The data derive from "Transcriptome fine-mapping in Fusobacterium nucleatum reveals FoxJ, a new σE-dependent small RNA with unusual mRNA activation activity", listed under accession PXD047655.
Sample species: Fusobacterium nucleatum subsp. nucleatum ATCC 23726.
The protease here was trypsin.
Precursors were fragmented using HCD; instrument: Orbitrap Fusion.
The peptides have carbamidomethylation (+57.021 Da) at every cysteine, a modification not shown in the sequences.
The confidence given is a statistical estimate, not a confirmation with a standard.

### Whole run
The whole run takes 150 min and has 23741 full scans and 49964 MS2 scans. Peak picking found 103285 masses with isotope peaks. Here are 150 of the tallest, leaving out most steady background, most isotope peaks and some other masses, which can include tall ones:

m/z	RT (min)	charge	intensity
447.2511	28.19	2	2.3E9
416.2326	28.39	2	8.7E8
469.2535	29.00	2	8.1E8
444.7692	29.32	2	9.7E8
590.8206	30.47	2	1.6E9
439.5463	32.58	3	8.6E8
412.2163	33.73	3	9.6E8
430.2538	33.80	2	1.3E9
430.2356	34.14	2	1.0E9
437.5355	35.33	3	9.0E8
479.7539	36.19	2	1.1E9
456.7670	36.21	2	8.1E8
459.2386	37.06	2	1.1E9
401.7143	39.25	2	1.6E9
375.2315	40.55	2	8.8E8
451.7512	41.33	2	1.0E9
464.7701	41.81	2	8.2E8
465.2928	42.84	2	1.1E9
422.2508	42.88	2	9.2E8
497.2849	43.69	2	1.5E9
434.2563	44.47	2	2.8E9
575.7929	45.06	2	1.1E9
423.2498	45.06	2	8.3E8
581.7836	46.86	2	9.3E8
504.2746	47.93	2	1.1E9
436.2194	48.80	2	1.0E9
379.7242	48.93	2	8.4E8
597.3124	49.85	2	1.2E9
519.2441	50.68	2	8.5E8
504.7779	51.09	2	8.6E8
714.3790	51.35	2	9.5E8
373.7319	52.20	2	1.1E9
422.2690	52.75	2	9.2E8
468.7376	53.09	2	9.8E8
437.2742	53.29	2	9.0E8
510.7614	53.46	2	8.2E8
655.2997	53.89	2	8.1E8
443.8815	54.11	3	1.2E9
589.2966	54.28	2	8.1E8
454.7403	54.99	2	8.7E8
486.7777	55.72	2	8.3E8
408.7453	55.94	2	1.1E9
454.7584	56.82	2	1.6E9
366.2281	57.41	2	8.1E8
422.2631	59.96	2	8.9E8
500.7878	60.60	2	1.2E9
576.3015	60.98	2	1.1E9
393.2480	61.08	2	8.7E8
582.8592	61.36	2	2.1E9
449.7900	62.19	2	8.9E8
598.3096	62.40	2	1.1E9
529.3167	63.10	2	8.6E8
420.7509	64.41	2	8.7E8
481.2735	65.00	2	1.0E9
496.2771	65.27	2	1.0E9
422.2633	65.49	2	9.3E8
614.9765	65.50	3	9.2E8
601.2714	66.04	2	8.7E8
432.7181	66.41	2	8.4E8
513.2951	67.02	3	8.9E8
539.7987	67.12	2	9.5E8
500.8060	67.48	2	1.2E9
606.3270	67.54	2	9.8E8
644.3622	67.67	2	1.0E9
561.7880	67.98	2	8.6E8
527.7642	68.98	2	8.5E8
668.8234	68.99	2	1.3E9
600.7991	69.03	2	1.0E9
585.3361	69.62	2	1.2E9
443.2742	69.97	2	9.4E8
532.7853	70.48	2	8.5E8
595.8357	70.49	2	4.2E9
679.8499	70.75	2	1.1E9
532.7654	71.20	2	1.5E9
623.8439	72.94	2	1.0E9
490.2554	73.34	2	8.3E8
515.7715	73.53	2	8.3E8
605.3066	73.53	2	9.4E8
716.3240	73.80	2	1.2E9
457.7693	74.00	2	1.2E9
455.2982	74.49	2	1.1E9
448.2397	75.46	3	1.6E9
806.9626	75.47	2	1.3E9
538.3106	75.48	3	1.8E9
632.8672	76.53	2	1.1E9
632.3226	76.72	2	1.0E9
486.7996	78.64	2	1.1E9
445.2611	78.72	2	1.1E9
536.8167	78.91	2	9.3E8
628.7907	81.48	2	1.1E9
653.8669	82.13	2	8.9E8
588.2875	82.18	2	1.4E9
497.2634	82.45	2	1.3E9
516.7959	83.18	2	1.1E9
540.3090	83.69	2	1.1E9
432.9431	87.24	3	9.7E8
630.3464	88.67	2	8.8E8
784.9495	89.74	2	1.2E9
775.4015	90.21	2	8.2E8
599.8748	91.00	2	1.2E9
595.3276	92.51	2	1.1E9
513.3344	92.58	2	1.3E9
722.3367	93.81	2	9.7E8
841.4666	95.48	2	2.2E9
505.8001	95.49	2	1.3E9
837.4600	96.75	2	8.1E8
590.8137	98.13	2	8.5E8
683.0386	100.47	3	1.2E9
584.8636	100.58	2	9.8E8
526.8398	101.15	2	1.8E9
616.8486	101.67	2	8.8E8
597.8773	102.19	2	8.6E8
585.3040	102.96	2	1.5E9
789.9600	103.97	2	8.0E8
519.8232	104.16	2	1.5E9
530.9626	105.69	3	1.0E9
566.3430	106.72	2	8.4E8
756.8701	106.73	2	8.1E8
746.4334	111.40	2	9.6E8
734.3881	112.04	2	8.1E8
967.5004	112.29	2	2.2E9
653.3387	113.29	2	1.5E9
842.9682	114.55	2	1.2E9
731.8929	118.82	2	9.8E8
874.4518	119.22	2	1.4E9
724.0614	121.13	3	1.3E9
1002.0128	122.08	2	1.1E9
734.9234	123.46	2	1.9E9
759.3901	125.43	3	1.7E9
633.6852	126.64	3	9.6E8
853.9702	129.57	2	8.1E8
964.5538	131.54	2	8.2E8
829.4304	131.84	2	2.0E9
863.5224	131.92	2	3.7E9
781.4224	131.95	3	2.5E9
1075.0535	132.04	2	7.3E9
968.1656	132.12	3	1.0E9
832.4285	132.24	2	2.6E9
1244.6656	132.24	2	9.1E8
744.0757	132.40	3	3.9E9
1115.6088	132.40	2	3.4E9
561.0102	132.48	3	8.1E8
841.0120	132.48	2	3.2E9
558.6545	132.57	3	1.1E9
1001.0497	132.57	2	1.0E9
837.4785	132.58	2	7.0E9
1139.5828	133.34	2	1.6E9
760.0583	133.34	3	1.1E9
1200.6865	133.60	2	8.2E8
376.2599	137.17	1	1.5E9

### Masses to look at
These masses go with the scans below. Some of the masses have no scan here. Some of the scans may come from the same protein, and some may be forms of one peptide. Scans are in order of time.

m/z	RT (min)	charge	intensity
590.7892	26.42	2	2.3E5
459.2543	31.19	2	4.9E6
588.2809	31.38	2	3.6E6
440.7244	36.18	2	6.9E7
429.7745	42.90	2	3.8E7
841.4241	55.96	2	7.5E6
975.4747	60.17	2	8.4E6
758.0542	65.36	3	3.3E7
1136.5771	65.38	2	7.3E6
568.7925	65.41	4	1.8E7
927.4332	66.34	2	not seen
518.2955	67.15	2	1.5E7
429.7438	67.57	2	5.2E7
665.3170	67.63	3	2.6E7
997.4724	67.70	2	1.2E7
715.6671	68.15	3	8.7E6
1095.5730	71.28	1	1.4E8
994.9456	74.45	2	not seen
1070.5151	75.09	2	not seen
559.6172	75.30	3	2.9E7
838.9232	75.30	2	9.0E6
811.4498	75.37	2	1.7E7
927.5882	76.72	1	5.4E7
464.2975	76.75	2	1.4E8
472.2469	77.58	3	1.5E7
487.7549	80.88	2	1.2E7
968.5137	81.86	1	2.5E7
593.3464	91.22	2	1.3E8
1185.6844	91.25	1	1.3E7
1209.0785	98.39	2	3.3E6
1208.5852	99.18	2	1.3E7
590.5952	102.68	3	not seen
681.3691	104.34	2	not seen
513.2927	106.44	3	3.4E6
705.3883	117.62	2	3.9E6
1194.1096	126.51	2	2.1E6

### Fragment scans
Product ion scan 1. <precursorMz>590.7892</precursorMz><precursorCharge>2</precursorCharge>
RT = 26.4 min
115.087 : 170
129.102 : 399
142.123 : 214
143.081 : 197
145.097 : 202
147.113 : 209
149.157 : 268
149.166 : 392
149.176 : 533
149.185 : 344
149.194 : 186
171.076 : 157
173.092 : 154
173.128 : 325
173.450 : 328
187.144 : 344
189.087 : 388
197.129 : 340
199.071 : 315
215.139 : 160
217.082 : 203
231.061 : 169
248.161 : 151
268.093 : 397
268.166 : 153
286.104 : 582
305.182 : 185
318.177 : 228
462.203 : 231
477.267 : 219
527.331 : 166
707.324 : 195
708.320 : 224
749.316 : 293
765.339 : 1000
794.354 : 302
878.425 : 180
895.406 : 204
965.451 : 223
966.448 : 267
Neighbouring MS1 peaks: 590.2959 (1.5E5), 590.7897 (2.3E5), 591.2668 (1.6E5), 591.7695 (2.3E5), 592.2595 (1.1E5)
Fragment assignments: y1-H2O = 129.102, a2 = 187.144, b2-H2O = 197.129, y8 = 794.354, y10 = 966.448, y5 = 477.267, y1 = 147.113, y9 = 895.406, y7 = 707.324, y3 = 305.182, b2 = 215.139, b3-H2O = 268.166
Interpretation: ITATSN(deam)DATTGK, 0.95
Protein: Hep/Hag repeat protein (HMPREF0397_0591, D5RBK6)

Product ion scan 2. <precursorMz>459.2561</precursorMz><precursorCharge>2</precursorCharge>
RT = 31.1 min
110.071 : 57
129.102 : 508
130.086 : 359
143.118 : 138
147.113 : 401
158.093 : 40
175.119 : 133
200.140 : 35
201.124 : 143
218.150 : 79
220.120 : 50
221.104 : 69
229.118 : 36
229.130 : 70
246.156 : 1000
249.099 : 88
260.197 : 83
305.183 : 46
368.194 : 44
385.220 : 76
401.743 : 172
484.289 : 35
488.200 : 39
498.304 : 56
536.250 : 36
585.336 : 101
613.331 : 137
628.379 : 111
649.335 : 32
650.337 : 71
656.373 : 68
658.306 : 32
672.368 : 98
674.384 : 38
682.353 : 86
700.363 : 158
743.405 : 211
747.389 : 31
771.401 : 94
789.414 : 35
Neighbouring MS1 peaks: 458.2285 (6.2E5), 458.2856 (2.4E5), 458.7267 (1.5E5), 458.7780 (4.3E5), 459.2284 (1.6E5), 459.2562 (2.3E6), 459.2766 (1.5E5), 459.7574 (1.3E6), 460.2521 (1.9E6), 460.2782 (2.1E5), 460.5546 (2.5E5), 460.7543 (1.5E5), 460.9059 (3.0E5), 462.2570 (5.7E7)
Fragment assignments: y1-H2O = 129.102, y1 = 147.113, y1-NH3 = 130.086, a7 = 743.405, y7++ = 401.743, b6 = 700.363, a2 = 201.124, b5 = 613.331, a5 = 585.336, y6-NH3 = 672.368, b7 = 771.401, b6-H2O = 682.353, y2 = 218.150, b3 = 385.220, internal-IRVE = 498.304, y3 = 305.183, b3-NH3 = 368.194, b2 = 229.118, y2-H2O = 200.140, b4 = 484.289
Interpretation: DIRVESAK, 0.99
Protein: POTRA domain protein, FtsQ-type (HMPREF0397_0493, D5RBA8)

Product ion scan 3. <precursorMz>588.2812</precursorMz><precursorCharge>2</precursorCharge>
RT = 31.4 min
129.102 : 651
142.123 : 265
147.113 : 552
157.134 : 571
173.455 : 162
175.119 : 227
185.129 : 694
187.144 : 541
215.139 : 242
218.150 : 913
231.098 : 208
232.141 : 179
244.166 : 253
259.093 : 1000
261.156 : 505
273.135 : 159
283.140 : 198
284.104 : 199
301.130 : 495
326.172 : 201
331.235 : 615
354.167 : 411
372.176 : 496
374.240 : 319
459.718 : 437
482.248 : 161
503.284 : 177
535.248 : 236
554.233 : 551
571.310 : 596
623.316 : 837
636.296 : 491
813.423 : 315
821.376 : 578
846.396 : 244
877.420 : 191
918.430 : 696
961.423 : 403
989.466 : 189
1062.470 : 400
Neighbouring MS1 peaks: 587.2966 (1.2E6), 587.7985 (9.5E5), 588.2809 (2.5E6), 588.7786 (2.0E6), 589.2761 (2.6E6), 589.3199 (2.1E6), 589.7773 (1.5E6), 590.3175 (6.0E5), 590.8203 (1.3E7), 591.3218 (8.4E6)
Fragment assignments: y1-H2O = 129.102, y1 = 147.113, a2 = 187.144, y2 = 261.156, y8 = 961.423, y9 = 1062.470, y3 = 374.240, y7 = 846.396, b2 = 215.139, y4 = 503.284
Interpretation: ITDNNDEINK, 0.99
Protein: POTRA domain protein, FtsQ-type (HMPREF0397_0493, D5RBA8)
Apparently also in the isolation window: AIAPGQTSSEGR, 2+, precursor 587.30. Ions: y1 = 175.119, b2 = 185.129, y2 = 232.141, y5 = 535.248, y6 = 636.296, y8 = 821.376, y9 = 918.430, y10 = 989.466

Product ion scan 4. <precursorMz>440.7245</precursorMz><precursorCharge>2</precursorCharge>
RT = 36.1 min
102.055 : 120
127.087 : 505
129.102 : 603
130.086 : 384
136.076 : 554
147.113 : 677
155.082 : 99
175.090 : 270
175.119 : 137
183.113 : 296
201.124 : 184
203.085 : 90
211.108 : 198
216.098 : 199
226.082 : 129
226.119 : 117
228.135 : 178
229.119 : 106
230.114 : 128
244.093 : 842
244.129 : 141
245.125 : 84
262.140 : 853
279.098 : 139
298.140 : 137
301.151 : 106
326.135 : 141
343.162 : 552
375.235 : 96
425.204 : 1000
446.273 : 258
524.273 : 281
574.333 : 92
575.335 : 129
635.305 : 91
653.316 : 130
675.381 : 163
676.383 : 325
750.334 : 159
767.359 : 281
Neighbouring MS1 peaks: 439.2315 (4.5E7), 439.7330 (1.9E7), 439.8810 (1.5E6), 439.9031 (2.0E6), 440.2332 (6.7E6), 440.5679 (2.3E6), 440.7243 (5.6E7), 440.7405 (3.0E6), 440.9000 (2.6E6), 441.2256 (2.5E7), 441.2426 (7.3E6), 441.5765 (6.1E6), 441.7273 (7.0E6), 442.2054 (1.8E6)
Fragment assignments: y3 = 425.204, y2 = 262.140, internal-NE = 244.093, y1 = 147.113, y1-H2O = 129.102, imm Y = 136.076, internal-NEV = 343.162, y1-NH3 = 130.086, y6 = 767.359, y4 = 524.273, internal-NE-CO = 216.098, b2-NH3 = 211.108, internal-EV-CO = 201.124, b2 = 228.135, y6-NH3 = 750.334, y2-H2O = 244.129, internal-YD = 279.098, y5 = 653.316, internal-NE-H2O = 226.082, imm E = 102.055, internal-EV = 229.119, y5-H2O = 635.305
Interpretation: INEVYDK, 0.99
Protein: Putative endoribonuclease L-PSP (HMPREF0397_1224, D5RDD9)
Apparently also in the isolation window: AMTQAISR, 2+, precursor 439.23. Ions: y1 = 175.119, b2 = 203.085, y3 = 375.235, y4 = 446.273, y5 = 574.333, y6 = 675.381

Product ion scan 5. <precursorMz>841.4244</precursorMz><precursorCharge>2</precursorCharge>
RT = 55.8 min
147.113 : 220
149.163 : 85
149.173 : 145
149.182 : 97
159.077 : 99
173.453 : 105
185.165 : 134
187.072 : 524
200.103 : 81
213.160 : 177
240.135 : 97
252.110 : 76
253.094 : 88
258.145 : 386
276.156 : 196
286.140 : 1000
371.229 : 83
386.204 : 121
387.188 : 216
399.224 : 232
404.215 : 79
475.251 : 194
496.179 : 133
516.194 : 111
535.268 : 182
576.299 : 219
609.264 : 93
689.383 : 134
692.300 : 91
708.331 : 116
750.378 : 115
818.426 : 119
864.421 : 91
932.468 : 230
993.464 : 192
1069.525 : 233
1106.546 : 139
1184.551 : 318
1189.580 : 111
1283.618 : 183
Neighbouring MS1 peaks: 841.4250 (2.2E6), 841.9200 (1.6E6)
Fragment assignments: b3 = 286.140, b2 = 187.072, a3 = 258.145, y10 = 1184.551, y9 = 1069.525, b4 = 399.224, y8 = 932.468, y1 = 147.113, y5 = 576.299, y3-NH3 = 387.188, y2 = 276.156, y4 = 475.251, b9 = 993.464, y11 = 1283.618, y9++ = 535.268, internal-VL = 213.160, b10 = 1106.546, internal-VL-CO = 185.165, y6 = 689.383, internal-DHNE = 496.179, y3-H2O = 386.204, y7 = 818.426, b7 = 750.378, b11-H2O = 1189.580, a2 = 159.077, b8 = 864.421, internal-DH = 253.094, a4 = 371.229, internal-AQ = 200.103, y3 = 404.215, internal-HN = 252.110
Interpretation: GEVLVDHNELTAQEK, 0.99
Protein: AbgT transporter family (ydaH, D5RD76)

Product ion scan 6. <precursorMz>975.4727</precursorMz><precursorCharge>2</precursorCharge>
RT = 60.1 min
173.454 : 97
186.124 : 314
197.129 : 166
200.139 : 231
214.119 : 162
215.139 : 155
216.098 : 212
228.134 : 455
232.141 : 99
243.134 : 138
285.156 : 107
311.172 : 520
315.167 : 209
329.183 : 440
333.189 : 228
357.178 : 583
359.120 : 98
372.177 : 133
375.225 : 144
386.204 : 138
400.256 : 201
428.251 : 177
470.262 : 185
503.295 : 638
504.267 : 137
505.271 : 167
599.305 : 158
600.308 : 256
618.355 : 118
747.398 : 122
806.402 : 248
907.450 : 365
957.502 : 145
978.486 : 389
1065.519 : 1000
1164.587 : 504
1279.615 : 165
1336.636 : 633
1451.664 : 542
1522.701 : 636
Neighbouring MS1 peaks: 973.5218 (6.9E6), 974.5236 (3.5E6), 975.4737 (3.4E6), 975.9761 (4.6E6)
Fragment assignments: y11 = 1065.519, y5 = 503.295, y16 = 1522.701, y14 = 1336.636, y15 = 1451.664, b3-H2O = 311.172, y12 = 1164.587, b3 = 329.183, y10 = 978.486, y9 = 907.450, internal-NV-CO = 186.124, y6-H2O = 600.308, y8 = 806.402, y3 = 333.189, internal-TN = 216.098, internal-TNV = 315.167, a4 = 400.256, b4 = 428.251, b2-H2O = 197.129, y13 = 1279.615, internal-NV = 214.119, b2 = 215.139, internal-TNVA = 386.204, internal-NVA = 285.156, y2 = 232.141, internal-ADGD = 359.120
Interpretation: ITNVADGDVSATSTDAVTGR, 0.99
Protein: Hep/Hag repeat protein (HMPREF0397_0591, D5RBK6)

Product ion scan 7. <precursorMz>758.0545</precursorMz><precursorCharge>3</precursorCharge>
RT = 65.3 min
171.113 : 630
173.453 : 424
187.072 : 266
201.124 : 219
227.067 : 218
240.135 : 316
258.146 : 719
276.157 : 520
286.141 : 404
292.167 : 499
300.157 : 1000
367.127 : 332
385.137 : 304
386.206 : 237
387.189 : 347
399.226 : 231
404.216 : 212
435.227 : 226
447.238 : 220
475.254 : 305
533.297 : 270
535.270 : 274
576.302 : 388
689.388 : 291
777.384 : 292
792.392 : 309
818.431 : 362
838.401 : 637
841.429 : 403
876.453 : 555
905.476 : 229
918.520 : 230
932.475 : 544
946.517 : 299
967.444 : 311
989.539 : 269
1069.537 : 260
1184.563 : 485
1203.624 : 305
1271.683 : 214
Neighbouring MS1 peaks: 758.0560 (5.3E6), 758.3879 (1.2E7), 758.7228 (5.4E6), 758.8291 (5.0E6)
Compared with scan 5, the neutral mass is about 590.31 Da heavier. Recurring here: that scan's y4, y5, y6, y7, y8, y9, y9++ and y10. Shifted by that mass: that scan's b2 to 777.384 (b7 here), b3 to 876.453 (b8 here), b4 to 989.539 (b9 here).
Fragment assignments: b3 = 300.157, y2-H2O = 258.146, b2 = 171.113, b8 = 876.453, y8 = 932.475, y2 = 276.157, internal-YK = 292.167, y10 = 1184.563, internal-GEV = 286.141, y15++ = 841.429, y5 = 576.302, y7 = 818.431, y3-NH3 = 387.189, b14++ = 792.392, b11 = 1203.624, y4 = 475.254, b7 = 777.384, y6 = 689.388, y9++ = 535.270, b9 = 989.539, internal-GE = 187.072, y9 = 1069.537, y3-H2O = 386.206, internal-GEVL = 399.226, y16++ = 905.476, y3 = 404.216
Interpretation: LGEYKGEVLVDHNELTAQEK, 0.99
Protein: AbgT transporter family (ydaH, D5RD76)

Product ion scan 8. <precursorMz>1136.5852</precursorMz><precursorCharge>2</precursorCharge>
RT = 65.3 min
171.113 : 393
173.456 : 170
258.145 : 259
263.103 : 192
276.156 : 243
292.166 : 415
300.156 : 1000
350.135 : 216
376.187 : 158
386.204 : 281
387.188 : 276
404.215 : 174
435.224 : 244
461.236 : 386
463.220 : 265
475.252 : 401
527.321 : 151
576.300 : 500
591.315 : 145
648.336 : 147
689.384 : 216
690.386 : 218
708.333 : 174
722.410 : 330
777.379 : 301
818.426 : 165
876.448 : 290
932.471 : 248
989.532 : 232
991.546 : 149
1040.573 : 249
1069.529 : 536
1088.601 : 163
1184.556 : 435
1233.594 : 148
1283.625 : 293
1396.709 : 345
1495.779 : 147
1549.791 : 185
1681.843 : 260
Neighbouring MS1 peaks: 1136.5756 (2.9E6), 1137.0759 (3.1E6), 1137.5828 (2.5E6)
The same neutral mass as scan 7, in a different charge state and at about the same time. The peaks in common include scan 7's y3, y4, y5, y6, y7, y8, y9 and y10.
Fragment assignments: b3 = 300.156, y9 = 1069.529, y5 = 576.300, y10 = 1184.556, internal-YK = 292.166, y4 = 475.252, b2 = 171.113, y12 = 1396.709, b7 = 777.379, y11 = 1283.625, b8 = 876.448, y3-H2O = 386.204, y3-NH3 = 387.188, b4 = 463.220, y15 = 1681.843, y2-H2O = 258.145, y8 = 932.471, a4 = 435.224, y2 = 276.156, b9 = 989.532, internal-GEY = 350.135, y6 = 689.384, y3 = 404.215, y7 = 818.426, b10 = 1088.601, y13 = 1495.779, b6 = 648.336, b5 = 591.315
Interpretation: LGEYKGEVLVDHNELTAQEK, 0.90
Protein: AbgT transporter family (ydaH, D5RD76)

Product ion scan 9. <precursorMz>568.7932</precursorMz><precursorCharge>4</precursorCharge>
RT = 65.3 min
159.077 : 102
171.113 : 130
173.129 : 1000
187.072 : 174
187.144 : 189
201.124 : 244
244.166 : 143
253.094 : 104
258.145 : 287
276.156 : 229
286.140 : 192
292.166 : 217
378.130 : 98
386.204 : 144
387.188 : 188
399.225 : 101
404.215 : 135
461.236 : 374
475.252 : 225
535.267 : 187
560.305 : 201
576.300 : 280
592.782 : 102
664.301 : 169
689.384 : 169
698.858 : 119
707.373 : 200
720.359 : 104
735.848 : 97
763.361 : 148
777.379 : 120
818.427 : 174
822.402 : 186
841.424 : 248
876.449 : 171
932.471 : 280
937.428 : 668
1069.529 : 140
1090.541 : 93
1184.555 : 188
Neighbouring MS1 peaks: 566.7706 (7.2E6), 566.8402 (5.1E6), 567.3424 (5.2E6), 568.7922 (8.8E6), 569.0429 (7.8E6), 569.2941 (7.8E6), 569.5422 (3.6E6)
Same neutral mass as scan 7, at another charge and at about the same time. Shared peaks include scan 7's y5, y6, y7, y8, y9, y9++, y10 and y15++.
Fragment assignments: y2-H2O = 258.145, y5 = 576.300, y8 = 932.471, y15++ = 841.424, y2 = 276.156, y4 = 475.252, internal-YK = 292.166, internal-GEV = 286.140, y10 = 1184.555, y3-NH3 = 387.188, y9++ = 535.267, internal-GE = 187.072, y7 = 818.427, b8 = 876.449, y6 = 689.384, y3-H2O = 386.204, y9 = 1069.529, y3 = 404.215, b2 = 171.113, b7 = 777.379, y12++ = 698.858, y19+++ = 720.359, internal-DH = 253.094, y10++ = 592.782, internal-GE-CO = 159.077, internal-GEVL = 399.225
Interpretation: LGEYKGEVLVDHNELTAQEK, 0.99
Protein: AbgT transporter family (ydaH, D5RD76)

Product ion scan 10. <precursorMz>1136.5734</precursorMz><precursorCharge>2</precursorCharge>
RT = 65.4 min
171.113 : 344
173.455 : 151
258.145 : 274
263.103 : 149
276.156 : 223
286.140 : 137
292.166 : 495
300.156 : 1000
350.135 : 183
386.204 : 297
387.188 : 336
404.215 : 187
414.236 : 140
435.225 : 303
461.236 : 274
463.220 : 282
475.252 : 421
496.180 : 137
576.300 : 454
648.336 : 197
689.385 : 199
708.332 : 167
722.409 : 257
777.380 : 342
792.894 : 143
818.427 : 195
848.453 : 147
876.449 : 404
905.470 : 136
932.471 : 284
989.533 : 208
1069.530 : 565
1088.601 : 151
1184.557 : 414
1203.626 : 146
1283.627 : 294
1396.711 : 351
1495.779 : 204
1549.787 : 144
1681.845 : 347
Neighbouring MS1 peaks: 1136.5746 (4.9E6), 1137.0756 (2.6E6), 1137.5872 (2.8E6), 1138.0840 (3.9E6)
Same neutral mass as scan 7, at another charge and at about the same time. Recurring here: that scan's y4, y5, y6, y7, y8, y9, y10 and y16++.
Fragment assignments: b3 = 300.156, y9 = 1069.530, internal-YK = 292.166, y5 = 576.300, y4 = 475.252, y10 = 1184.557, b8 = 876.449, y12 = 1396.711, y15 = 1681.845, b2 = 171.113, b7 = 777.380, y3-NH3 = 387.188, a4 = 435.225, y3-H2O = 386.204, y11 = 1283.627, y8 = 932.471, b4 = 463.220, y2-H2O = 258.145, y2 = 276.156, b9 = 989.533, y13 = 1495.779, y6 = 689.385, b6 = 648.336, y7 = 818.427, y3 = 404.215, internal-GEY = 350.135, b10 = 1088.601, a8 = 848.453, b11 = 1203.626, internal-KGEV = 414.236, internal-GEV = 286.140, internal-DHNE = 496.180, y16++ = 905.470
Interpretation: LGEYKGEVLVDHNELTAQEK, 0.99
Protein: AbgT transporter family (ydaH, D5RD76)

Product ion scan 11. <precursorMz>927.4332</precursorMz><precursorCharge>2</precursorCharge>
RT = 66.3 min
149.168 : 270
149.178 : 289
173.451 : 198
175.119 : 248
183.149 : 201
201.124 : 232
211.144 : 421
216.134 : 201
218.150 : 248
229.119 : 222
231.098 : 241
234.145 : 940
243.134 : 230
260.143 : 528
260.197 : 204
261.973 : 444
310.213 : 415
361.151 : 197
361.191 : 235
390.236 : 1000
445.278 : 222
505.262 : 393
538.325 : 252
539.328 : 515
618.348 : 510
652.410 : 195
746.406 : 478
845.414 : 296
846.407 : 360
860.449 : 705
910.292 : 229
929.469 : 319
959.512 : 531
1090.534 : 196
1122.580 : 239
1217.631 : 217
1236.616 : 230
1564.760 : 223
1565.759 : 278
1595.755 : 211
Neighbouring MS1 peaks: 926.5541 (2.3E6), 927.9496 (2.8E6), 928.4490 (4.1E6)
Fragment assignments: y8 = 845.414, y2 = 218.150, a2 = 201.124, y4 = 445.278, b2 = 229.119
Interpretation: IN(deam)GGGNSYMIGNDNNIAK isolated at M+1, 0.50; alternatively INGGGNSYMIGNDN(deam)NIAK isolated at M+1, 0.05
Protein: Hep/Hag repeat protein (HMPREF0397_0591, D5RBK6), if the peptide is right

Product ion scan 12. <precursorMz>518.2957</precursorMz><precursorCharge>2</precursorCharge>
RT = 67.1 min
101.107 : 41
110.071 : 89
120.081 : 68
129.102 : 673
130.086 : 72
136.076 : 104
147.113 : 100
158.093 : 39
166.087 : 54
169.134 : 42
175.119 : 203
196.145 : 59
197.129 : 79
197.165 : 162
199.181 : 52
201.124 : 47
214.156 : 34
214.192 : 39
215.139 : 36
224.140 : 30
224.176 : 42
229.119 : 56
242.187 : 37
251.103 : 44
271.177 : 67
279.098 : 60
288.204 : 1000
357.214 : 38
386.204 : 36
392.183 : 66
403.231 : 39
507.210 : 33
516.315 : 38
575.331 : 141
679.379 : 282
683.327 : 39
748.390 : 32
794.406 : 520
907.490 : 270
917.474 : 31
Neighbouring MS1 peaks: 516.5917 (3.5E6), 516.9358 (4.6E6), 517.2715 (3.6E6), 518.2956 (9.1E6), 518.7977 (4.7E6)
Fragment assignments: y2 = 288.204, y6 = 794.406, y5 = 679.379, y7 = 907.490, y1 = 175.119, imm Y = 136.076, y2-NH3 = 271.177, internal-IDY = 392.183, internal-DY = 279.098, internal-ID = 229.119, internal-ID-CO = 201.124, internal-DY-CO = 251.103, b2-H2O = 224.176, a1 = 101.107, y3 = 403.231, y1-NH3 = 158.093, a2 = 214.192, y4 = 516.315, b3 = 357.214, b2 = 242.187, y3-NH3 = 386.204, internal-DYID = 507.210, b6 = 748.390
Interpretation: KIDYIDLR, 0.99
Protein: POTRA domain protein, FtsQ-type (HMPREF0397_0493, D5RBA8)

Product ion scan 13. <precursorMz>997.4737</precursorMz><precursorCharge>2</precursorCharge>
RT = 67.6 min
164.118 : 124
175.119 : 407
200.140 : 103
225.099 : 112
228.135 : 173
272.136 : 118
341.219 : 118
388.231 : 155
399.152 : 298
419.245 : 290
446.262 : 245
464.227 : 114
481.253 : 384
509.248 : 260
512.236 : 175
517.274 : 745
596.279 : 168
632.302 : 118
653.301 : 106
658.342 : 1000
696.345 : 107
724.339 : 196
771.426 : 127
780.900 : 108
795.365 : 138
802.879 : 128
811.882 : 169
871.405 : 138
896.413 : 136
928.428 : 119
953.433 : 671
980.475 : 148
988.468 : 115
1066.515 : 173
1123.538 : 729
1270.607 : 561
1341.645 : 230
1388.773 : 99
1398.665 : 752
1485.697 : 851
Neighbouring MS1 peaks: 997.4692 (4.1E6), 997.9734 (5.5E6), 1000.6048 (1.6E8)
Fragment assignments: y14 = 1485.697, y13 = 1398.665, y4 = 517.274, y10 = 1123.538, y8 = 953.433, y11 = 1270.607, y1 = 175.119, a5 = 481.253, b5 = 509.248, y12 = 1341.645, b8 = 724.339, y9 = 1066.515, internal-GIG = 228.135, y15++ = 811.882, b6 = 596.279, y3 = 388.231, y6 = 795.365, b9 = 871.405, y7 = 896.413, y15-H2O++ = 802.879, b10 = 928.428, y2-NH3 = 272.136, y5 = 632.302, precursor-H2O++ = 988.468, internal-HS = 225.099, a8 = 696.345, b7 = 653.301
Interpretation: VTGNHSGAFGIGTYDEVNR, 0.99
Protein: Hep/Hag repeat protein (HMPREF0397_0591, D5RBK6)

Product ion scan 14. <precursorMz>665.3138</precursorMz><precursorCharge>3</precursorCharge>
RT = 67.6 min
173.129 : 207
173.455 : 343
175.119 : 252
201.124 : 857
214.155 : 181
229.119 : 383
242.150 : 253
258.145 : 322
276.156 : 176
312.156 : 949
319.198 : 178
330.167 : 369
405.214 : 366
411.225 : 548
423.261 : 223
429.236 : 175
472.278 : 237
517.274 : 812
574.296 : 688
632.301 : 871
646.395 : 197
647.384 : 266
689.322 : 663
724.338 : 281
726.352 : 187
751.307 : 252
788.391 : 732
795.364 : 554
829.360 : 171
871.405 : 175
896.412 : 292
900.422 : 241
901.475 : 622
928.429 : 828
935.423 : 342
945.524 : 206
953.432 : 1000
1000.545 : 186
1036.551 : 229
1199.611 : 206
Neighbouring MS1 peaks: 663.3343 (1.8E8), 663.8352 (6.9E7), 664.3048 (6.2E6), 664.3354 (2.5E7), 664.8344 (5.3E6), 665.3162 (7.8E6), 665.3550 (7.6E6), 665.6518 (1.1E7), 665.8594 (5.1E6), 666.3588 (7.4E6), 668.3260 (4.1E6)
The same neutral mass as scan 13, in a different charge state and at about the same time. Shared peaks include that scan's b9, b10, y1, y4, y5, y6, y7 and y8.
Fragment assignments: y8 = 953.432, y5 = 632.301, b2 = 201.124, b10 = 928.429, y4 = 517.274, y6 = 795.364, y8-H2O = 935.423, b3 = 258.145, y7 = 896.412, b8 = 724.338, y1 = 175.119, a2 = 173.129, b9 = 871.405
Interpretation: VTGNHSGAFGIGTYDEVNR, 0.90
Protein: Hep/Hag repeat protein (HMPREF0397_0591, D5RBK6)
Apparently also in the isolation window: DLTVIVDGGGQQK, 2+, precursor 665.36. Ions: b2 = 229.119, b3 = 330.167, b4 = 429.236, y6 = 574.296, y7 = 689.322, y8 = 788.391, y9 = 901.475, y10 = 1000.545

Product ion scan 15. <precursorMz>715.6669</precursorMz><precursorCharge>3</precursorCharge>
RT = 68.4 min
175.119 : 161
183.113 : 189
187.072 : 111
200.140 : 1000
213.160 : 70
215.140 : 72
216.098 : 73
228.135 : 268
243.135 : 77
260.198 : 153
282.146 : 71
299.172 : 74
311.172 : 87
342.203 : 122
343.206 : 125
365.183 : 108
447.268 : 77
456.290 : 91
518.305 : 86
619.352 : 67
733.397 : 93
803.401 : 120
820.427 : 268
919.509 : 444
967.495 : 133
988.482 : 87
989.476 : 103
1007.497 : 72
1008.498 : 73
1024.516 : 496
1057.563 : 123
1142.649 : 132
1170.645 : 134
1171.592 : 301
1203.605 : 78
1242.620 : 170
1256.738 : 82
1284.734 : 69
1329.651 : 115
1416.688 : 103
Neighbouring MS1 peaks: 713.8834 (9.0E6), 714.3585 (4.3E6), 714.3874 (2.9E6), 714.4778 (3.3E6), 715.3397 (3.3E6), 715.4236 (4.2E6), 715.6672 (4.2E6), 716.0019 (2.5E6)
Fragment assignments: a2 = 200.140, y10 = 1024.516, y11 = 1171.592, b2 = 228.135, y8 = 820.427, y12 = 1242.620, y1 = 175.119, y9 = 967.495, y3-NH3 = 343.206, y8-NH3 = 803.401, y13 = 1329.651, internal-AD = 187.072, y14 = 1416.688, y7 = 733.397, y5 = 518.305, y4 = 447.268, b3 = 299.172, y10-NH3 isotope = 1008.498, internal-NT = 216.098, y10-NH3 = 1007.497, b3-NH3 = 282.146, y6 = 619.352
Interpretation: NIADGEESSAFGFSNTASGKR, 0.99
Protein: Hep/Hag repeat protein (HMPREF0397_0591, D5RBK6)

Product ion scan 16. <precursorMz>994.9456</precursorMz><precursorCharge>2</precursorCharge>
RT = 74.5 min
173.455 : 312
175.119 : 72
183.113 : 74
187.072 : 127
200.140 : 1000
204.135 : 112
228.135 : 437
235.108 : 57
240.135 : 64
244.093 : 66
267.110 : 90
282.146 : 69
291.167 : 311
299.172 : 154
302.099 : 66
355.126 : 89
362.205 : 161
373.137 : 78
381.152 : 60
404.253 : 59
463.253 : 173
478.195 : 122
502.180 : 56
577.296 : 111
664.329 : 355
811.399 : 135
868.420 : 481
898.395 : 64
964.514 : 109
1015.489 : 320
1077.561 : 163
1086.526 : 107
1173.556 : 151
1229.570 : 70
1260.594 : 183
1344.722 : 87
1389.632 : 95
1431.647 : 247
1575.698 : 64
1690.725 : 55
Compared with scan 15, the neutral mass is about 156.10 Da lighter. Recurring here: scan 15's b2 and b3. Shifted by that mass: scan 15's y4 to 291.167 (y3 here), y5 to 362.205 (y4 here), y6 to 463.253 (y5 here), y7 to 577.296 (y6 here), y8 to 664.329 (y7 here).
Fragment assignments: a2 = 200.140, y9 = 868.420, b2 = 228.135, y7 = 664.329, y10 = 1015.489, y3 = 291.167, y13 = 1260.594, y5 = 463.253, y4 = 362.205, b3 = 299.172, y12 = 1173.556, y8 = 811.399, internal-AD = 187.072, y2 = 204.135, y6 = 577.296, y11 = 1086.526, y14 = 1389.632, internal-ADGE = 373.137, b3-NH3 = 282.146, internal-ADG = 244.093, internal-DGE = 302.099, y16 = 1575.698, internal-FS = 235.108, y17 = 1690.725
Interpretation: NIADGEESSAFGFSNTASGK, 0.99
Protein: Hep/Hag repeat protein (HMPREF0397_0591, D5RBK6)

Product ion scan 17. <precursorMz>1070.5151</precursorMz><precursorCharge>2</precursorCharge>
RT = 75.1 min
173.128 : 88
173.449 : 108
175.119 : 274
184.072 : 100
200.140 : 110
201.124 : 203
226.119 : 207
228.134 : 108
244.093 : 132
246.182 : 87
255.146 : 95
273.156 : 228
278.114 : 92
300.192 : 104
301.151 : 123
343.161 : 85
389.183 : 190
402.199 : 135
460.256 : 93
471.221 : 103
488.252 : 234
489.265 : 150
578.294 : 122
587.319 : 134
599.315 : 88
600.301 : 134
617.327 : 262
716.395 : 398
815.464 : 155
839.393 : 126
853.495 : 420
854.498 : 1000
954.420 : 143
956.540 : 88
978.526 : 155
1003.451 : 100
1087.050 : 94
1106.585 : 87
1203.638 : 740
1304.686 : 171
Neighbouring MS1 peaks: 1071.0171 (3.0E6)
Fragment assignments: y10 = 1203.638, y6 = 716.395, y5 = 617.327, internal-PQYV = 488.252, a4 = 273.156, internal-PQY = 389.183, y11 = 1304.686, y8 = 978.526, y7 = 815.464, y4 = 489.265, internal-PQYVV = 587.319, y5-NH3 = 600.301, b4 = 301.151, internal-VQNE = 471.221, b3-H2O = 184.072, y5-H2O = 599.315, y9 = 1106.585, y2 = 246.182, internal-NEV = 343.161
Interpretation: GSGVEYNETPQYVVQNEVK, 0.99
Protein: Hep/Hag repeat protein (HMPREF0397_0591, D5RBK6)

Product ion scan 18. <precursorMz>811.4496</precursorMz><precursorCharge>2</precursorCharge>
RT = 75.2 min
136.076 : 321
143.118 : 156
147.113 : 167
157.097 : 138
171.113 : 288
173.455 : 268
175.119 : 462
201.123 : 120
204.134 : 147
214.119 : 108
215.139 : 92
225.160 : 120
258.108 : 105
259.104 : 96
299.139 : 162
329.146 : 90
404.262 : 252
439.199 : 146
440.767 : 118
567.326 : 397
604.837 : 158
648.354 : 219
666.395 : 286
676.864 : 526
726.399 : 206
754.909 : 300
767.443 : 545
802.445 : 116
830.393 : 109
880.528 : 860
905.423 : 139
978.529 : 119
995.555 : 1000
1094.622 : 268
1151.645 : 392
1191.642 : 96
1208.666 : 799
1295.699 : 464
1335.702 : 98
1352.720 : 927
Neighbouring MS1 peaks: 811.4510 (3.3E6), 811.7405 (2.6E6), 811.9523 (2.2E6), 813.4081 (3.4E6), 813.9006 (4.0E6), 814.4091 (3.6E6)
Fragment assignments: y8 = 995.555, y13 = 1352.720, y7 = 880.528, y11 = 1208.666, y6 = 767.443, y13++ = 676.864, y12 = 1295.699, y1 = 175.119, y4 = 567.326, y10 = 1151.645, imm Y = 136.076, y15++ = 754.909, b2 = 171.113, y5 = 666.395, y9 = 1094.622, y3 = 404.262, y12++ = 648.354, y14++ = 726.399, y11++ = 604.837, a2 = 143.118, internal-GV = 157.097, internal-TV = 201.123, y8-NH3 = 978.529, precursor-H2O++ = 802.445, internal-GVG = 214.119, y13-NH3 = 1335.702, y11-NH3 = 1191.642, internal-GSGG = 259.104, internal-LT = 215.139, internal-GGVD = 329.146
Interpretation: LGVGSGGVDLTVYSK(me)R, 0.90
Protein: Hep/Hag repeat protein (HMPREF0397_0591, D5RBK6)

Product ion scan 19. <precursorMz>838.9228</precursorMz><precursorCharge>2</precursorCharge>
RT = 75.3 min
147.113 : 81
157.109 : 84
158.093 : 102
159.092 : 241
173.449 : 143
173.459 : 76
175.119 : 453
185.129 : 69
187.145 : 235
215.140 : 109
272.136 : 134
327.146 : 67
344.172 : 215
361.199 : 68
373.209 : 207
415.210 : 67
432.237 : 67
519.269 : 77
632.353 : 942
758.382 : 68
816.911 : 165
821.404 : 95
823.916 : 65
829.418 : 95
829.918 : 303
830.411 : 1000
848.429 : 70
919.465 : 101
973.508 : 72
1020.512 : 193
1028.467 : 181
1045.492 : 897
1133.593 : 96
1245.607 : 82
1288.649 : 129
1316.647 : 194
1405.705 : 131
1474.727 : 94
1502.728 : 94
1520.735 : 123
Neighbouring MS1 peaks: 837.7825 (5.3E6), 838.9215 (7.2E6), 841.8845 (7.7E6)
Fragment assignments: precursor-NH3++ = 830.411, y5 = 632.353, b10 = 1045.492, y1 = 175.119, precursor-H2O++ = 829.918, imm W = 159.092, internal-LT-CO = 187.145, y2-NH3 = 344.172, b13 = 1316.647, y9 = 1020.512, b10-NH3 = 1028.467, b2 = 272.136, y13 = 1405.705, a13 = 1288.649, y14 = 1520.735, internal-LT = 215.140, y1-NH3 = 158.093, y8 = 919.465, y10 = 1133.593, b8 = 829.418, b14 = 1502.728, a14 = 1474.727, y1-H2O = 157.109, b12 = 1245.607, y4 = 519.269, y7 = 848.429, b7 = 758.382, y2 = 361.199, y3 = 432.237, b8++ = 415.210
Interpretation: RDASNLTATDISAWR, 0.99
Protein: Hep/Hag repeat protein (HMPREF0397_0591, D5RBK6)

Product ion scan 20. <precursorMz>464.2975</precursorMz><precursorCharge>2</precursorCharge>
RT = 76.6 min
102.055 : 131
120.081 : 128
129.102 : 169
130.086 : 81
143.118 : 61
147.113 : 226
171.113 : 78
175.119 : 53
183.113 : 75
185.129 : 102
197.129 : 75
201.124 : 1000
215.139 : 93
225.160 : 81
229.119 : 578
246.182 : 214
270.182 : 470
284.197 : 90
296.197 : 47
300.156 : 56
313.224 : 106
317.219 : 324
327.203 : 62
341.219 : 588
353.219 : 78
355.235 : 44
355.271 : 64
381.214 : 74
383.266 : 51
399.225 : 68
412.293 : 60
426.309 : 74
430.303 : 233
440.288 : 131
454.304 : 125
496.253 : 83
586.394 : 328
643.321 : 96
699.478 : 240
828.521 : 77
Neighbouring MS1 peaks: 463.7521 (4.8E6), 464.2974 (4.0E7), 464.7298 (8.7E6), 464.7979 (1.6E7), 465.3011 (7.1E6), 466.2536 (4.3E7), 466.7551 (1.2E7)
Fragment assignments: a2 = 201.124, internal-GVIA = 341.219, b2 = 229.119, internal-IGV = 270.182, y6 = 586.394, y3 = 317.219, y7 = 699.478, y4 = 430.303, y1 = 147.113, y2 = 246.182, y1-H2O = 129.102, imm E = 102.055, internal-IA = 185.129, internal-VIA = 284.197, y1-NH3 = 130.086, internal-IG = 171.113, y8 = 828.521, b4-H2O = 381.214, b4 = 399.225, internal-IG-CO = 143.118, y4-H2O = 412.293, internal-EIG = 300.156, internal-IGVI = 383.266
Interpretation: VEIGVIAVK, 0.99
Protein: Putative endoribonuclease L-PSP (HMPREF0397_1224, D5RDD9)

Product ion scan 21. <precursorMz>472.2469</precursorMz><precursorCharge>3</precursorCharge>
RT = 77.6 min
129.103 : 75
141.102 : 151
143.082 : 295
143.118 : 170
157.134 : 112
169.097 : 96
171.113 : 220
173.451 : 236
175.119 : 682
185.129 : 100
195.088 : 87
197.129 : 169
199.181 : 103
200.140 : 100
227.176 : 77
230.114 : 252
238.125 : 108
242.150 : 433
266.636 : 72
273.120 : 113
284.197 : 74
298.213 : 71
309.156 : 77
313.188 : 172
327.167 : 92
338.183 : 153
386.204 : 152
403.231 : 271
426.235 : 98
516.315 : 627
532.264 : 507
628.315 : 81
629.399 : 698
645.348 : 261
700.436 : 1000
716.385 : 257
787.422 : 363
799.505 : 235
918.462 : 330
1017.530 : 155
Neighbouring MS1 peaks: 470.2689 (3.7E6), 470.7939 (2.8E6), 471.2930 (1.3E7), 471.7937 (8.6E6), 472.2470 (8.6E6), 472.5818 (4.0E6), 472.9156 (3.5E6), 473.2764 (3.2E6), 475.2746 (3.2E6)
Fragment assignments: y1 = 175.119, y4 = 532.264, a3 = 242.150, y7 = 787.422, y8 = 918.462, y5 = 645.348, y6 = 716.385, y9 = 1017.530, y2 = 338.183, a2 = 141.102, y3++ = 238.125, internal-PTQV = 426.235, b2 = 169.097, internal-PTQ = 327.167, b6 = 628.315, internal-PTQ-H2O = 309.156, y4++ = 266.636
Interpretation: APTQVMAALGHYR, 0.99
Protein: Hep/Hag repeat protein (HMPREF0397_0591, D5RBK6)
Apparently also in the isolation window: AAVAIILDR, 2+, precursor 471.29. Ions: b2 = 143.082, b4 = 313.188, y3 = 403.231, y4 = 516.315, y5 = 629.399, y6 = 700.436, y7 = 799.505

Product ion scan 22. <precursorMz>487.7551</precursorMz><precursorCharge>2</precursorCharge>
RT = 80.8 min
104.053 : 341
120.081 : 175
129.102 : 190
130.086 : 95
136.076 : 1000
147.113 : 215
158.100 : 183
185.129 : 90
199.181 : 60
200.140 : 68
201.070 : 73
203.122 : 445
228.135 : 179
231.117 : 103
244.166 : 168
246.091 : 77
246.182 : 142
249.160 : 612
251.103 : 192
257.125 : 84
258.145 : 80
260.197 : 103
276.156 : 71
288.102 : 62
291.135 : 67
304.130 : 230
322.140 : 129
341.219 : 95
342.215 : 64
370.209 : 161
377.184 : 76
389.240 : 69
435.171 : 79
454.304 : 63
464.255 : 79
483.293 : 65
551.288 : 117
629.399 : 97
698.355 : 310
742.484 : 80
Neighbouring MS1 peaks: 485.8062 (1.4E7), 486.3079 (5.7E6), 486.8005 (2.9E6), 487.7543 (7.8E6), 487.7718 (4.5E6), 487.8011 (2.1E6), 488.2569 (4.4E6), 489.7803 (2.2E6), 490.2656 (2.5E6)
Fragment assignments: imm Y = 136.076, a2 = 249.160, internal-MV-CO = 203.122, imm M = 104.053, y6 = 698.355, internal-FSS-H2O = 304.130, y1 = 147.113, y1-H2O = 129.102, imm F = 120.081, y2 = 246.182, internal-FSS = 322.140, y5 = 551.288, internal-MV = 231.117, y1-NH3 = 130.086, y4 = 464.255
Interpretation: YIFSSMVK, 0.99
Protein: AbgT transporter family (ydaH, D5RD76)

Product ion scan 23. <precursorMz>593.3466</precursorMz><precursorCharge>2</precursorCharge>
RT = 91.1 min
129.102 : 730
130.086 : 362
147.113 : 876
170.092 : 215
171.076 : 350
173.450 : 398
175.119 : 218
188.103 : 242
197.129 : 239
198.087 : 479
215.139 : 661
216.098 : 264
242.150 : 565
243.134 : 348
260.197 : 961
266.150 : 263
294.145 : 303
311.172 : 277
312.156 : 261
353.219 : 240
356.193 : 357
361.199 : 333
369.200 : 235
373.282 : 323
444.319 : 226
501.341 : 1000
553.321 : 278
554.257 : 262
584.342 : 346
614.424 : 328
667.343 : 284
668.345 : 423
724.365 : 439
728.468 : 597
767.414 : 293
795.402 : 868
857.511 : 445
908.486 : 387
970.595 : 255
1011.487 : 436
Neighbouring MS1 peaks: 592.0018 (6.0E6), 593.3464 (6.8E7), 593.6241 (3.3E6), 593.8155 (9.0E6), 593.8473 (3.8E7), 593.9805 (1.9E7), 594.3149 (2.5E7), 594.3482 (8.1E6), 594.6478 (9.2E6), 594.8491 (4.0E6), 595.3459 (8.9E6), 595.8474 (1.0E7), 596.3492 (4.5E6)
Fragment assignments: y5 = 501.341, y2 = 260.197, y1 = 147.113, b8-H2O = 795.402, y1-H2O = 129.102, y7 = 728.468, internal-IGA = 242.150, b2-H2O = 198.087, y8 = 857.511, b7-H2O = 724.365, b9-H2O = 908.486, y1-NH3 = 130.086, internal-NIGA = 356.193, precursor-H2O++ = 584.342, y6 = 614.424, y3 = 373.282, b6-H2O = 667.343, b3-H2O = 311.172, b2 = 216.098, b5-H2O = 554.257, b3-NH3 = 312.156, y9 = 970.595, a2 = 188.103, y4 = 444.319
Interpretation: QSLENIGAILK, 0.99
Protein: Putative endoribonuclease L-PSP (HMPREF0397_1224, D5RDD9)
Apparently also in the isolation window: EIGVIASVDEVDAIGHR, 3+, precursor 593.98. Ions: y1 = 175.119, b2 = 243.134, y3 = 369.200, y5 = 553.321, y6 = 668.345, y7 = 767.414, y9 = 1011.487

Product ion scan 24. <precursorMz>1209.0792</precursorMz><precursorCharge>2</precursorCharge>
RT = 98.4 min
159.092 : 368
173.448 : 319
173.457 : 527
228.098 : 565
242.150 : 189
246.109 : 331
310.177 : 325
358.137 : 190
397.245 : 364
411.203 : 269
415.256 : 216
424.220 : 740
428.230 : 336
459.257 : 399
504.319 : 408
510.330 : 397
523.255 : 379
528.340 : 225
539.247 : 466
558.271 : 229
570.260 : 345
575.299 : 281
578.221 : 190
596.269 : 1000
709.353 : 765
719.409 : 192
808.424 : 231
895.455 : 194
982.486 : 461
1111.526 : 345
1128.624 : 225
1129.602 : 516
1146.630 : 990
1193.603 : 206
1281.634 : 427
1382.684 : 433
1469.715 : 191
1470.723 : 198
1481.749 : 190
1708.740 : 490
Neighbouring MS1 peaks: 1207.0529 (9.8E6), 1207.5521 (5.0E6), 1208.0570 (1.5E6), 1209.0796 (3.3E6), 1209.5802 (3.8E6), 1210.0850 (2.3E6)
Fragment assignments: y5 = 596.269, y6 = 709.353, y3 = 424.220, b3-H2O = 228.098, y4 = 539.247, y9 = 982.486, y13 = 1382.684, y12 = 1281.634, y10 = 1111.526, b3 = 246.109, y2 = 310.177, y7 = 808.424, y8 = 895.455, y14 = 1481.749, internal-NNE = 358.137, internal-AIG = 242.150
Interpretation: SSAIGYNNEVTGLESSVLGN(deam)NYK, 0.95
Protein: Hep/Hag repeat protein (HMPREF0397_0591, D5RBK6)

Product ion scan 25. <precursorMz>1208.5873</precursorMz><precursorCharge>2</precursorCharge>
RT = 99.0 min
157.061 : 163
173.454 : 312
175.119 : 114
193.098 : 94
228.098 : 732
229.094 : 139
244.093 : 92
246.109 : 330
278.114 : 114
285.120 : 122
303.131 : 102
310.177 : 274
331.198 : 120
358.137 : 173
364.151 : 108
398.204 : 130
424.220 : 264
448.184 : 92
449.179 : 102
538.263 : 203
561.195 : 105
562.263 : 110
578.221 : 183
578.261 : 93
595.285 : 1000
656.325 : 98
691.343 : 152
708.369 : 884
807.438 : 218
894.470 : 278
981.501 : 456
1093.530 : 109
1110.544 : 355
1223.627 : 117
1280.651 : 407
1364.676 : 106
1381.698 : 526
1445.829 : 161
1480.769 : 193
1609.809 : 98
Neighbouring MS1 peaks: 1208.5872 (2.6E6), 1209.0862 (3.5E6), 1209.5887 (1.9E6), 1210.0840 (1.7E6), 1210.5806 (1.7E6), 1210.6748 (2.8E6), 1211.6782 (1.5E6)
Compared with scan 24, this peptide measures about 0.98 Da lighter. Shared peaks include that scan's b3, y2 and y3. Moved by the same mass: that scan's y4 to 538.263, y5 to 595.285, y6 to 708.369, y7 to 807.438, y8 to 894.470.
Fragment assignments: y5 = 595.285, y6 = 708.369, b3-H2O = 228.098, y13 = 1381.698, y9 = 981.501, y12 = 1280.651, y10 = 1110.544, b3 = 246.109, y8 = 894.470, y2 = 310.177, y3 = 424.220, y7 = 807.438, y4 = 538.263, y14 = 1480.769, internal-NNE = 358.137, b2-H2O = 157.061, internal-NN = 229.094, b5-H2O = 398.204, y11 = 1223.627, internal-YN = 278.114, y13-NH3 = 1364.676, internal-GYNN = 449.179, y15 = 1609.809, y5-NH3 = 578.261, internal-NE = 244.093
Interpretation: SSAIGYNNEVTGLESSVLGNNYK, 0.99
Protein: Hep/Hag repeat protein (HMPREF0397_0591, D5RBK6)

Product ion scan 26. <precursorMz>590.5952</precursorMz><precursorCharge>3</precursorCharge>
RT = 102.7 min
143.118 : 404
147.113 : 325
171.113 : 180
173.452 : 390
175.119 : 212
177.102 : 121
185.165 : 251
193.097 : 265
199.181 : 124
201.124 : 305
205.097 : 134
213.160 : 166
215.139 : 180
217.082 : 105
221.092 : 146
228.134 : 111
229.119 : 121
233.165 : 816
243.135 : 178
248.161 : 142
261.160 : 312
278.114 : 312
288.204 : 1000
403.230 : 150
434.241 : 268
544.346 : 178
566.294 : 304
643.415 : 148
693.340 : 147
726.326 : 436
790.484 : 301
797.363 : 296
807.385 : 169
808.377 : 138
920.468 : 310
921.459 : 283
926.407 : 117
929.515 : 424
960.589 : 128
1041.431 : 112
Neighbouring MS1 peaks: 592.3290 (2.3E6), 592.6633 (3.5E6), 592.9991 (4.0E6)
Fragment assignments: no ion series assigned
Interpretation: not identified

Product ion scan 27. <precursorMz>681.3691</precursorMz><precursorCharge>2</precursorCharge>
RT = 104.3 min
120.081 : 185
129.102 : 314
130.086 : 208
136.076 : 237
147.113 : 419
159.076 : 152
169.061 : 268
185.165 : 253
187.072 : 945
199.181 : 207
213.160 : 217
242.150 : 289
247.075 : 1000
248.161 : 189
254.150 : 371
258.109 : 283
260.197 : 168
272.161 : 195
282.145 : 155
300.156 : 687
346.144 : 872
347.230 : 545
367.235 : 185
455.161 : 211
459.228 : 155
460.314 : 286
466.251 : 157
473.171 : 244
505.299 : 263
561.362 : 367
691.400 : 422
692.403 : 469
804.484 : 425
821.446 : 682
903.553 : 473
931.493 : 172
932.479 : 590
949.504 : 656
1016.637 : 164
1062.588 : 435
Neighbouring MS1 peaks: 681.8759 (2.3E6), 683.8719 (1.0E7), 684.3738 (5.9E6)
Fragment assignments: b2 = 187.072, b3 = 300.156, y7 = 821.446, y8 = 949.504, y8-NH3 = 932.479, y3 = 347.230, y6 = 692.403, y9 = 1062.588, y1 = 147.113, y5 = 561.362, y1-H2O = 129.102, internal-IQ = 242.150, y4 = 460.314, internal-QE = 258.109, b2-H2O = 169.061, y1-NH3 = 130.086, a3 = 272.161, y8-H2O = 931.493, y2 = 260.197, y8-H2O++ = 466.251, b3-H2O = 282.145, a2 = 159.076
Interpretation: EGIIQEMTLSIK, 0.99
Protein: AbgT transporter family (ydaH, D5RD76)
Apparently also in the isolation window: MDVIVISVGSLTK, 2+, precursor 681.39. Ions: b2 = 247.075, y2 = 248.161, b3 = 346.144, b4 = 459.228, y5 = 505.299, y7 = 691.400, y8 = 804.484, y9 = 903.553, y10 = 1016.637

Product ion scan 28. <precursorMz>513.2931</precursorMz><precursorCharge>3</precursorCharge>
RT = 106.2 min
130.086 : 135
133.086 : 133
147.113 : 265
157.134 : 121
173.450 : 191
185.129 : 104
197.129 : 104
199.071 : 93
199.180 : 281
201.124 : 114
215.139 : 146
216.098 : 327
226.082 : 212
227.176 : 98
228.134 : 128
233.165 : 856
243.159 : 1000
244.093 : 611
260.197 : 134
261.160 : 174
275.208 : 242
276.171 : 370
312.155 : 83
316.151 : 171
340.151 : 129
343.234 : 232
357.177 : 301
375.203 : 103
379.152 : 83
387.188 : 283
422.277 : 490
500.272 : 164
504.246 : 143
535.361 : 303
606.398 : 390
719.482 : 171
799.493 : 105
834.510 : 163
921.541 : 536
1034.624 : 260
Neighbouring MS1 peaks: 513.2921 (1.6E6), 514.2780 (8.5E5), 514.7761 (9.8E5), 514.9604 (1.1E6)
Fragment assignments: a2 = 233.165, internal-NE = 244.093, y8 = 921.541, y3 = 422.277, y5 = 606.398, internal-FK = 276.171, internal-NE-CO = 216.098, y4 = 535.361, internal-LNE = 357.177, internal-SDLA = 387.188, y1 = 147.113, y9 = 1034.624, y2 = 275.208, internal-NE-H2O = 226.082, b2 = 261.160, internal-ISD = 316.151, y6 = 719.482, y7 = 834.510, b4 = 504.246, y1-NH3 = 130.086, internal-LN = 228.134, internal-LA-CO = 157.134, internal-IS = 201.124, internal-LA = 185.129, b3 = 375.203
Interpretation: FLNEISDLAIFKK, 0.99
Protein: POTRA domain protein, FtsQ-type (HMPREF0397_0493, D5RBA8)

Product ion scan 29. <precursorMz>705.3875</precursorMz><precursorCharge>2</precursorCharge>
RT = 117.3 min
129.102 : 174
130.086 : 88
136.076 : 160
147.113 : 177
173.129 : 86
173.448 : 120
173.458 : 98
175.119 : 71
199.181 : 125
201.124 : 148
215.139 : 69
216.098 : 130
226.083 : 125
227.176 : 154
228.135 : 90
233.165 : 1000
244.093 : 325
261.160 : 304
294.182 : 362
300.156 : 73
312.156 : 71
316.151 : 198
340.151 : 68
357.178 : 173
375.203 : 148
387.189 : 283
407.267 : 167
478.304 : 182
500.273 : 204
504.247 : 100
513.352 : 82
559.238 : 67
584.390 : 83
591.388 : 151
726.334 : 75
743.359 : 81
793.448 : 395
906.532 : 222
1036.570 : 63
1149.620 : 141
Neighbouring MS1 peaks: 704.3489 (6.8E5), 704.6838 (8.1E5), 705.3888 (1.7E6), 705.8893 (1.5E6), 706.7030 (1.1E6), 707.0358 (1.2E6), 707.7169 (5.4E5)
Against scan 28, the neutral mass is about 128.10 Da lighter. The peaks in common include scan 28's b2, b3, b4 and y1. Moved by the same mass: scan 28's y3 to 294.182 (y2 here), y4 to 407.267 (y3 here), y5 to 478.304 (y4 here), y6 to 591.388 (y5 here), y8 to 793.448 (y7 here).
Fragment assignments: a2 = 233.165, y7 = 793.448, y2 = 294.182, internal-NE = 244.093, b2 = 261.160, internal-SDLA = 387.189, y8 = 906.532, internal-ISD = 316.151, y4 = 478.304, y1 = 147.113, y1-H2O = 129.102, internal-LNE = 357.178, y3 = 407.267, y5 = 591.388, internal-IS = 201.124, b3 = 375.203, y10 = 1149.620, internal-NE-CO = 216.098, internal-NE-H2O = 226.083, b4 = 504.247, internal-LN = 228.135, y1-NH3 = 130.086, internal-IS-CO = 173.129, internal-DLA = 300.156
Interpretation: FLNEISDLAIFK, 0.99
Protein: POTRA domain protein, FtsQ-type (HMPREF0397_0493, D5RBA8)

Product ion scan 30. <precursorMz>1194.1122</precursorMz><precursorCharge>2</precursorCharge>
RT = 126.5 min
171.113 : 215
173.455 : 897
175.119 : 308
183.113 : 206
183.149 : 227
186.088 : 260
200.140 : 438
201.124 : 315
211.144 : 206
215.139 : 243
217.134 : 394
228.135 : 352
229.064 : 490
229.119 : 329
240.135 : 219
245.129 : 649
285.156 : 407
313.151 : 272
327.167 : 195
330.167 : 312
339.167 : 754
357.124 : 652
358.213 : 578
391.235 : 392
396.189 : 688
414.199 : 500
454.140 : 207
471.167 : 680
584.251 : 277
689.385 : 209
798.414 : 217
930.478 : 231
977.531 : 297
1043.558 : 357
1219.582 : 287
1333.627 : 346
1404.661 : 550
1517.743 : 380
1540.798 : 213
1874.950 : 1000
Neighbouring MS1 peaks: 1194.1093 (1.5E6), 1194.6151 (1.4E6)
Fragment assignments: y16 = 1874.950, b3-H2O = 339.167, b4-H2O = 396.189, internal-PF = 245.129, y3-NH3 = 358.213, y12 = 1404.661, b4 = 414.199, internal-VQ-CO = 200.140, internal-VQG = 285.156, internal-PF-CO = 217.134, y13 = 1517.743, internal-VQ = 228.135, y11 = 1333.627, b2 = 229.119, a2 = 201.124, internal-EIS = 330.167, y1 = 175.119, y10 = 1219.582, internal-QG = 186.088
Interpretation: EVQGVPFIIANSEEEIQEISR, 0.90
Protein: POTRA domain protein, FtsQ-type (HMPREF0397_0493, D5RBA8)

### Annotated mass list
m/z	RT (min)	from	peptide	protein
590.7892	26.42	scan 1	ITATSN(deam)DATTGK	Hep/Hag repeat protein (D5RBK6)
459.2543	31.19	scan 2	DIRVESAK	POTRA domain protein, FtsQ-type (D5RBA8)
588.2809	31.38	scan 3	ITDNNDEINK	POTRA domain protein, FtsQ-type (D5RBA8)
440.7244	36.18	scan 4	INEVYDK	Putative endoribonuclease L-PSP (D5RDD9)
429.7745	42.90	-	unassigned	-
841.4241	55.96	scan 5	GEVLVDHNELTAQEK	ydaH
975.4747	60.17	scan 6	ITNVADGDVSATSTDAVTGR	Hep/Hag repeat protein (D5RBK6)
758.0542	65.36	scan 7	LGEYKGEVLVDHNELTAQEK	ydaH
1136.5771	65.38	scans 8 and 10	LGEYKGEVLVDHNELTAQEK	ydaH
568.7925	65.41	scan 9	LGEYKGEVLVDHNELTAQEK	ydaH
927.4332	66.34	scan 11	IN(deam)GGGNSYMIGNDNNIAK isolated at M+1 (only a guess)	Hep/Hag repeat protein (D5RBK6), if the peptide is right
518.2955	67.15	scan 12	KIDYIDLR	POTRA domain protein, FtsQ-type (D5RBA8)
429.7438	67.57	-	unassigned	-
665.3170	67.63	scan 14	VTGNHSGAFGIGTYDEVNR	Hep/Hag repeat protein (D5RBK6)
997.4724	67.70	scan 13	VTGNHSGAFGIGTYDEVNR	Hep/Hag repeat protein (D5RBK6)
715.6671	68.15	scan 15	NIADGEESSAFGFSNTASGKR	Hep/Hag repeat protein (D5RBK6)
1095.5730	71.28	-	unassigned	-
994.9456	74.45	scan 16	NIADGEESSAFGFSNTASGK	Hep/Hag repeat protein (D5RBK6)
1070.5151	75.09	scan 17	GSGVEYNETPQYVVQNEVK	Hep/Hag repeat protein (D5RBK6)
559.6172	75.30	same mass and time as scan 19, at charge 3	RDASNLTATDISAWR	Hep/Hag repeat protein (D5RBK6)
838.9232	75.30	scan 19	RDASNLTATDISAWR	Hep/Hag repeat protein (D5RBK6)
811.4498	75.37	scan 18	LGVGSGGVDLTVYSK(me)R	Hep/Hag repeat protein (D5RBK6)
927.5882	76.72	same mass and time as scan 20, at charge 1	VEIGVIAVK	Putative endoribonuclease L-PSP (D5RDD9)
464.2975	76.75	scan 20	VEIGVIAVK	Putative endoribonuclease L-PSP (D5RDD9)
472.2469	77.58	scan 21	APTQVMAALGHYR	Hep/Hag repeat protein (D5RBK6)
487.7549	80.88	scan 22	YIFSSMVK	ydaH
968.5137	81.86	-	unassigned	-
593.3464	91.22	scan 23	QSLENIGAILK	Putative endoribonuclease L-PSP (D5RDD9)
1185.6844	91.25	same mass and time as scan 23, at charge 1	QSLENIGAILK	Putative endoribonuclease L-PSP (D5RDD9)
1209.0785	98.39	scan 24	SSAIGYNNEVTGLESSVLGN(deam)NYK	Hep/Hag repeat protein (D5RBK6)
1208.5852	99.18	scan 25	SSAIGYNNEVTGLESSVLGNNYK	Hep/Hag repeat protein (D5RBK6)
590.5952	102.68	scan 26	unassigned	-
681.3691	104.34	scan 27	EGIIQEMTLSIK	ydaH
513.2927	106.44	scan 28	FLNEISDLAIFKK	POTRA domain protein, FtsQ-type (D5RBA8)
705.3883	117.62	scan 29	FLNEISDLAIFK	POTRA domain protein, FtsQ-type (D5RBA8)
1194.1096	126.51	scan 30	EVQGVPFIIANSEEEIQEISR	POTRA domain protein, FtsQ-type (D5RBA8)

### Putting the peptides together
- Scans 1, 6, 13, 14, 15, 16, 17, 18, 19, 21, 24 and 25: 10 peptides of Hep/Hag repeat protein (HMPREF0397_0591, D5RBK6). These scans cover residues 73-93, 108-149, 231-242, 264-293, 413-432, 486-498 and 544-562 of its 617 residues. Scan 11 may belong here too.
- Scans 2, 3, 12, 28, 29 and 30: 6 peptides of POTRA domain protein, FtsQ-type (HMPREF0397_0493, D5RBA8). These scans cover residues 77-84, 129-162, 189-198 and 220-227 of its 240 residues.
- Scans 4, 20 and 23: 3 peptides of Putative endoribonuclease L-PSP (HMPREF0397_1224, D5RDD9). These scans cover residues 56-66, 91-97 and 120-128 of its 128 residues.
- Scans 5, 7, 8, 9, 10, 22 and 27: 4 peptides of AbgT transporter family (ydaH, D5RD76). These scans cover residues 60-71, 81-88 and 245-264 of its 512 residues.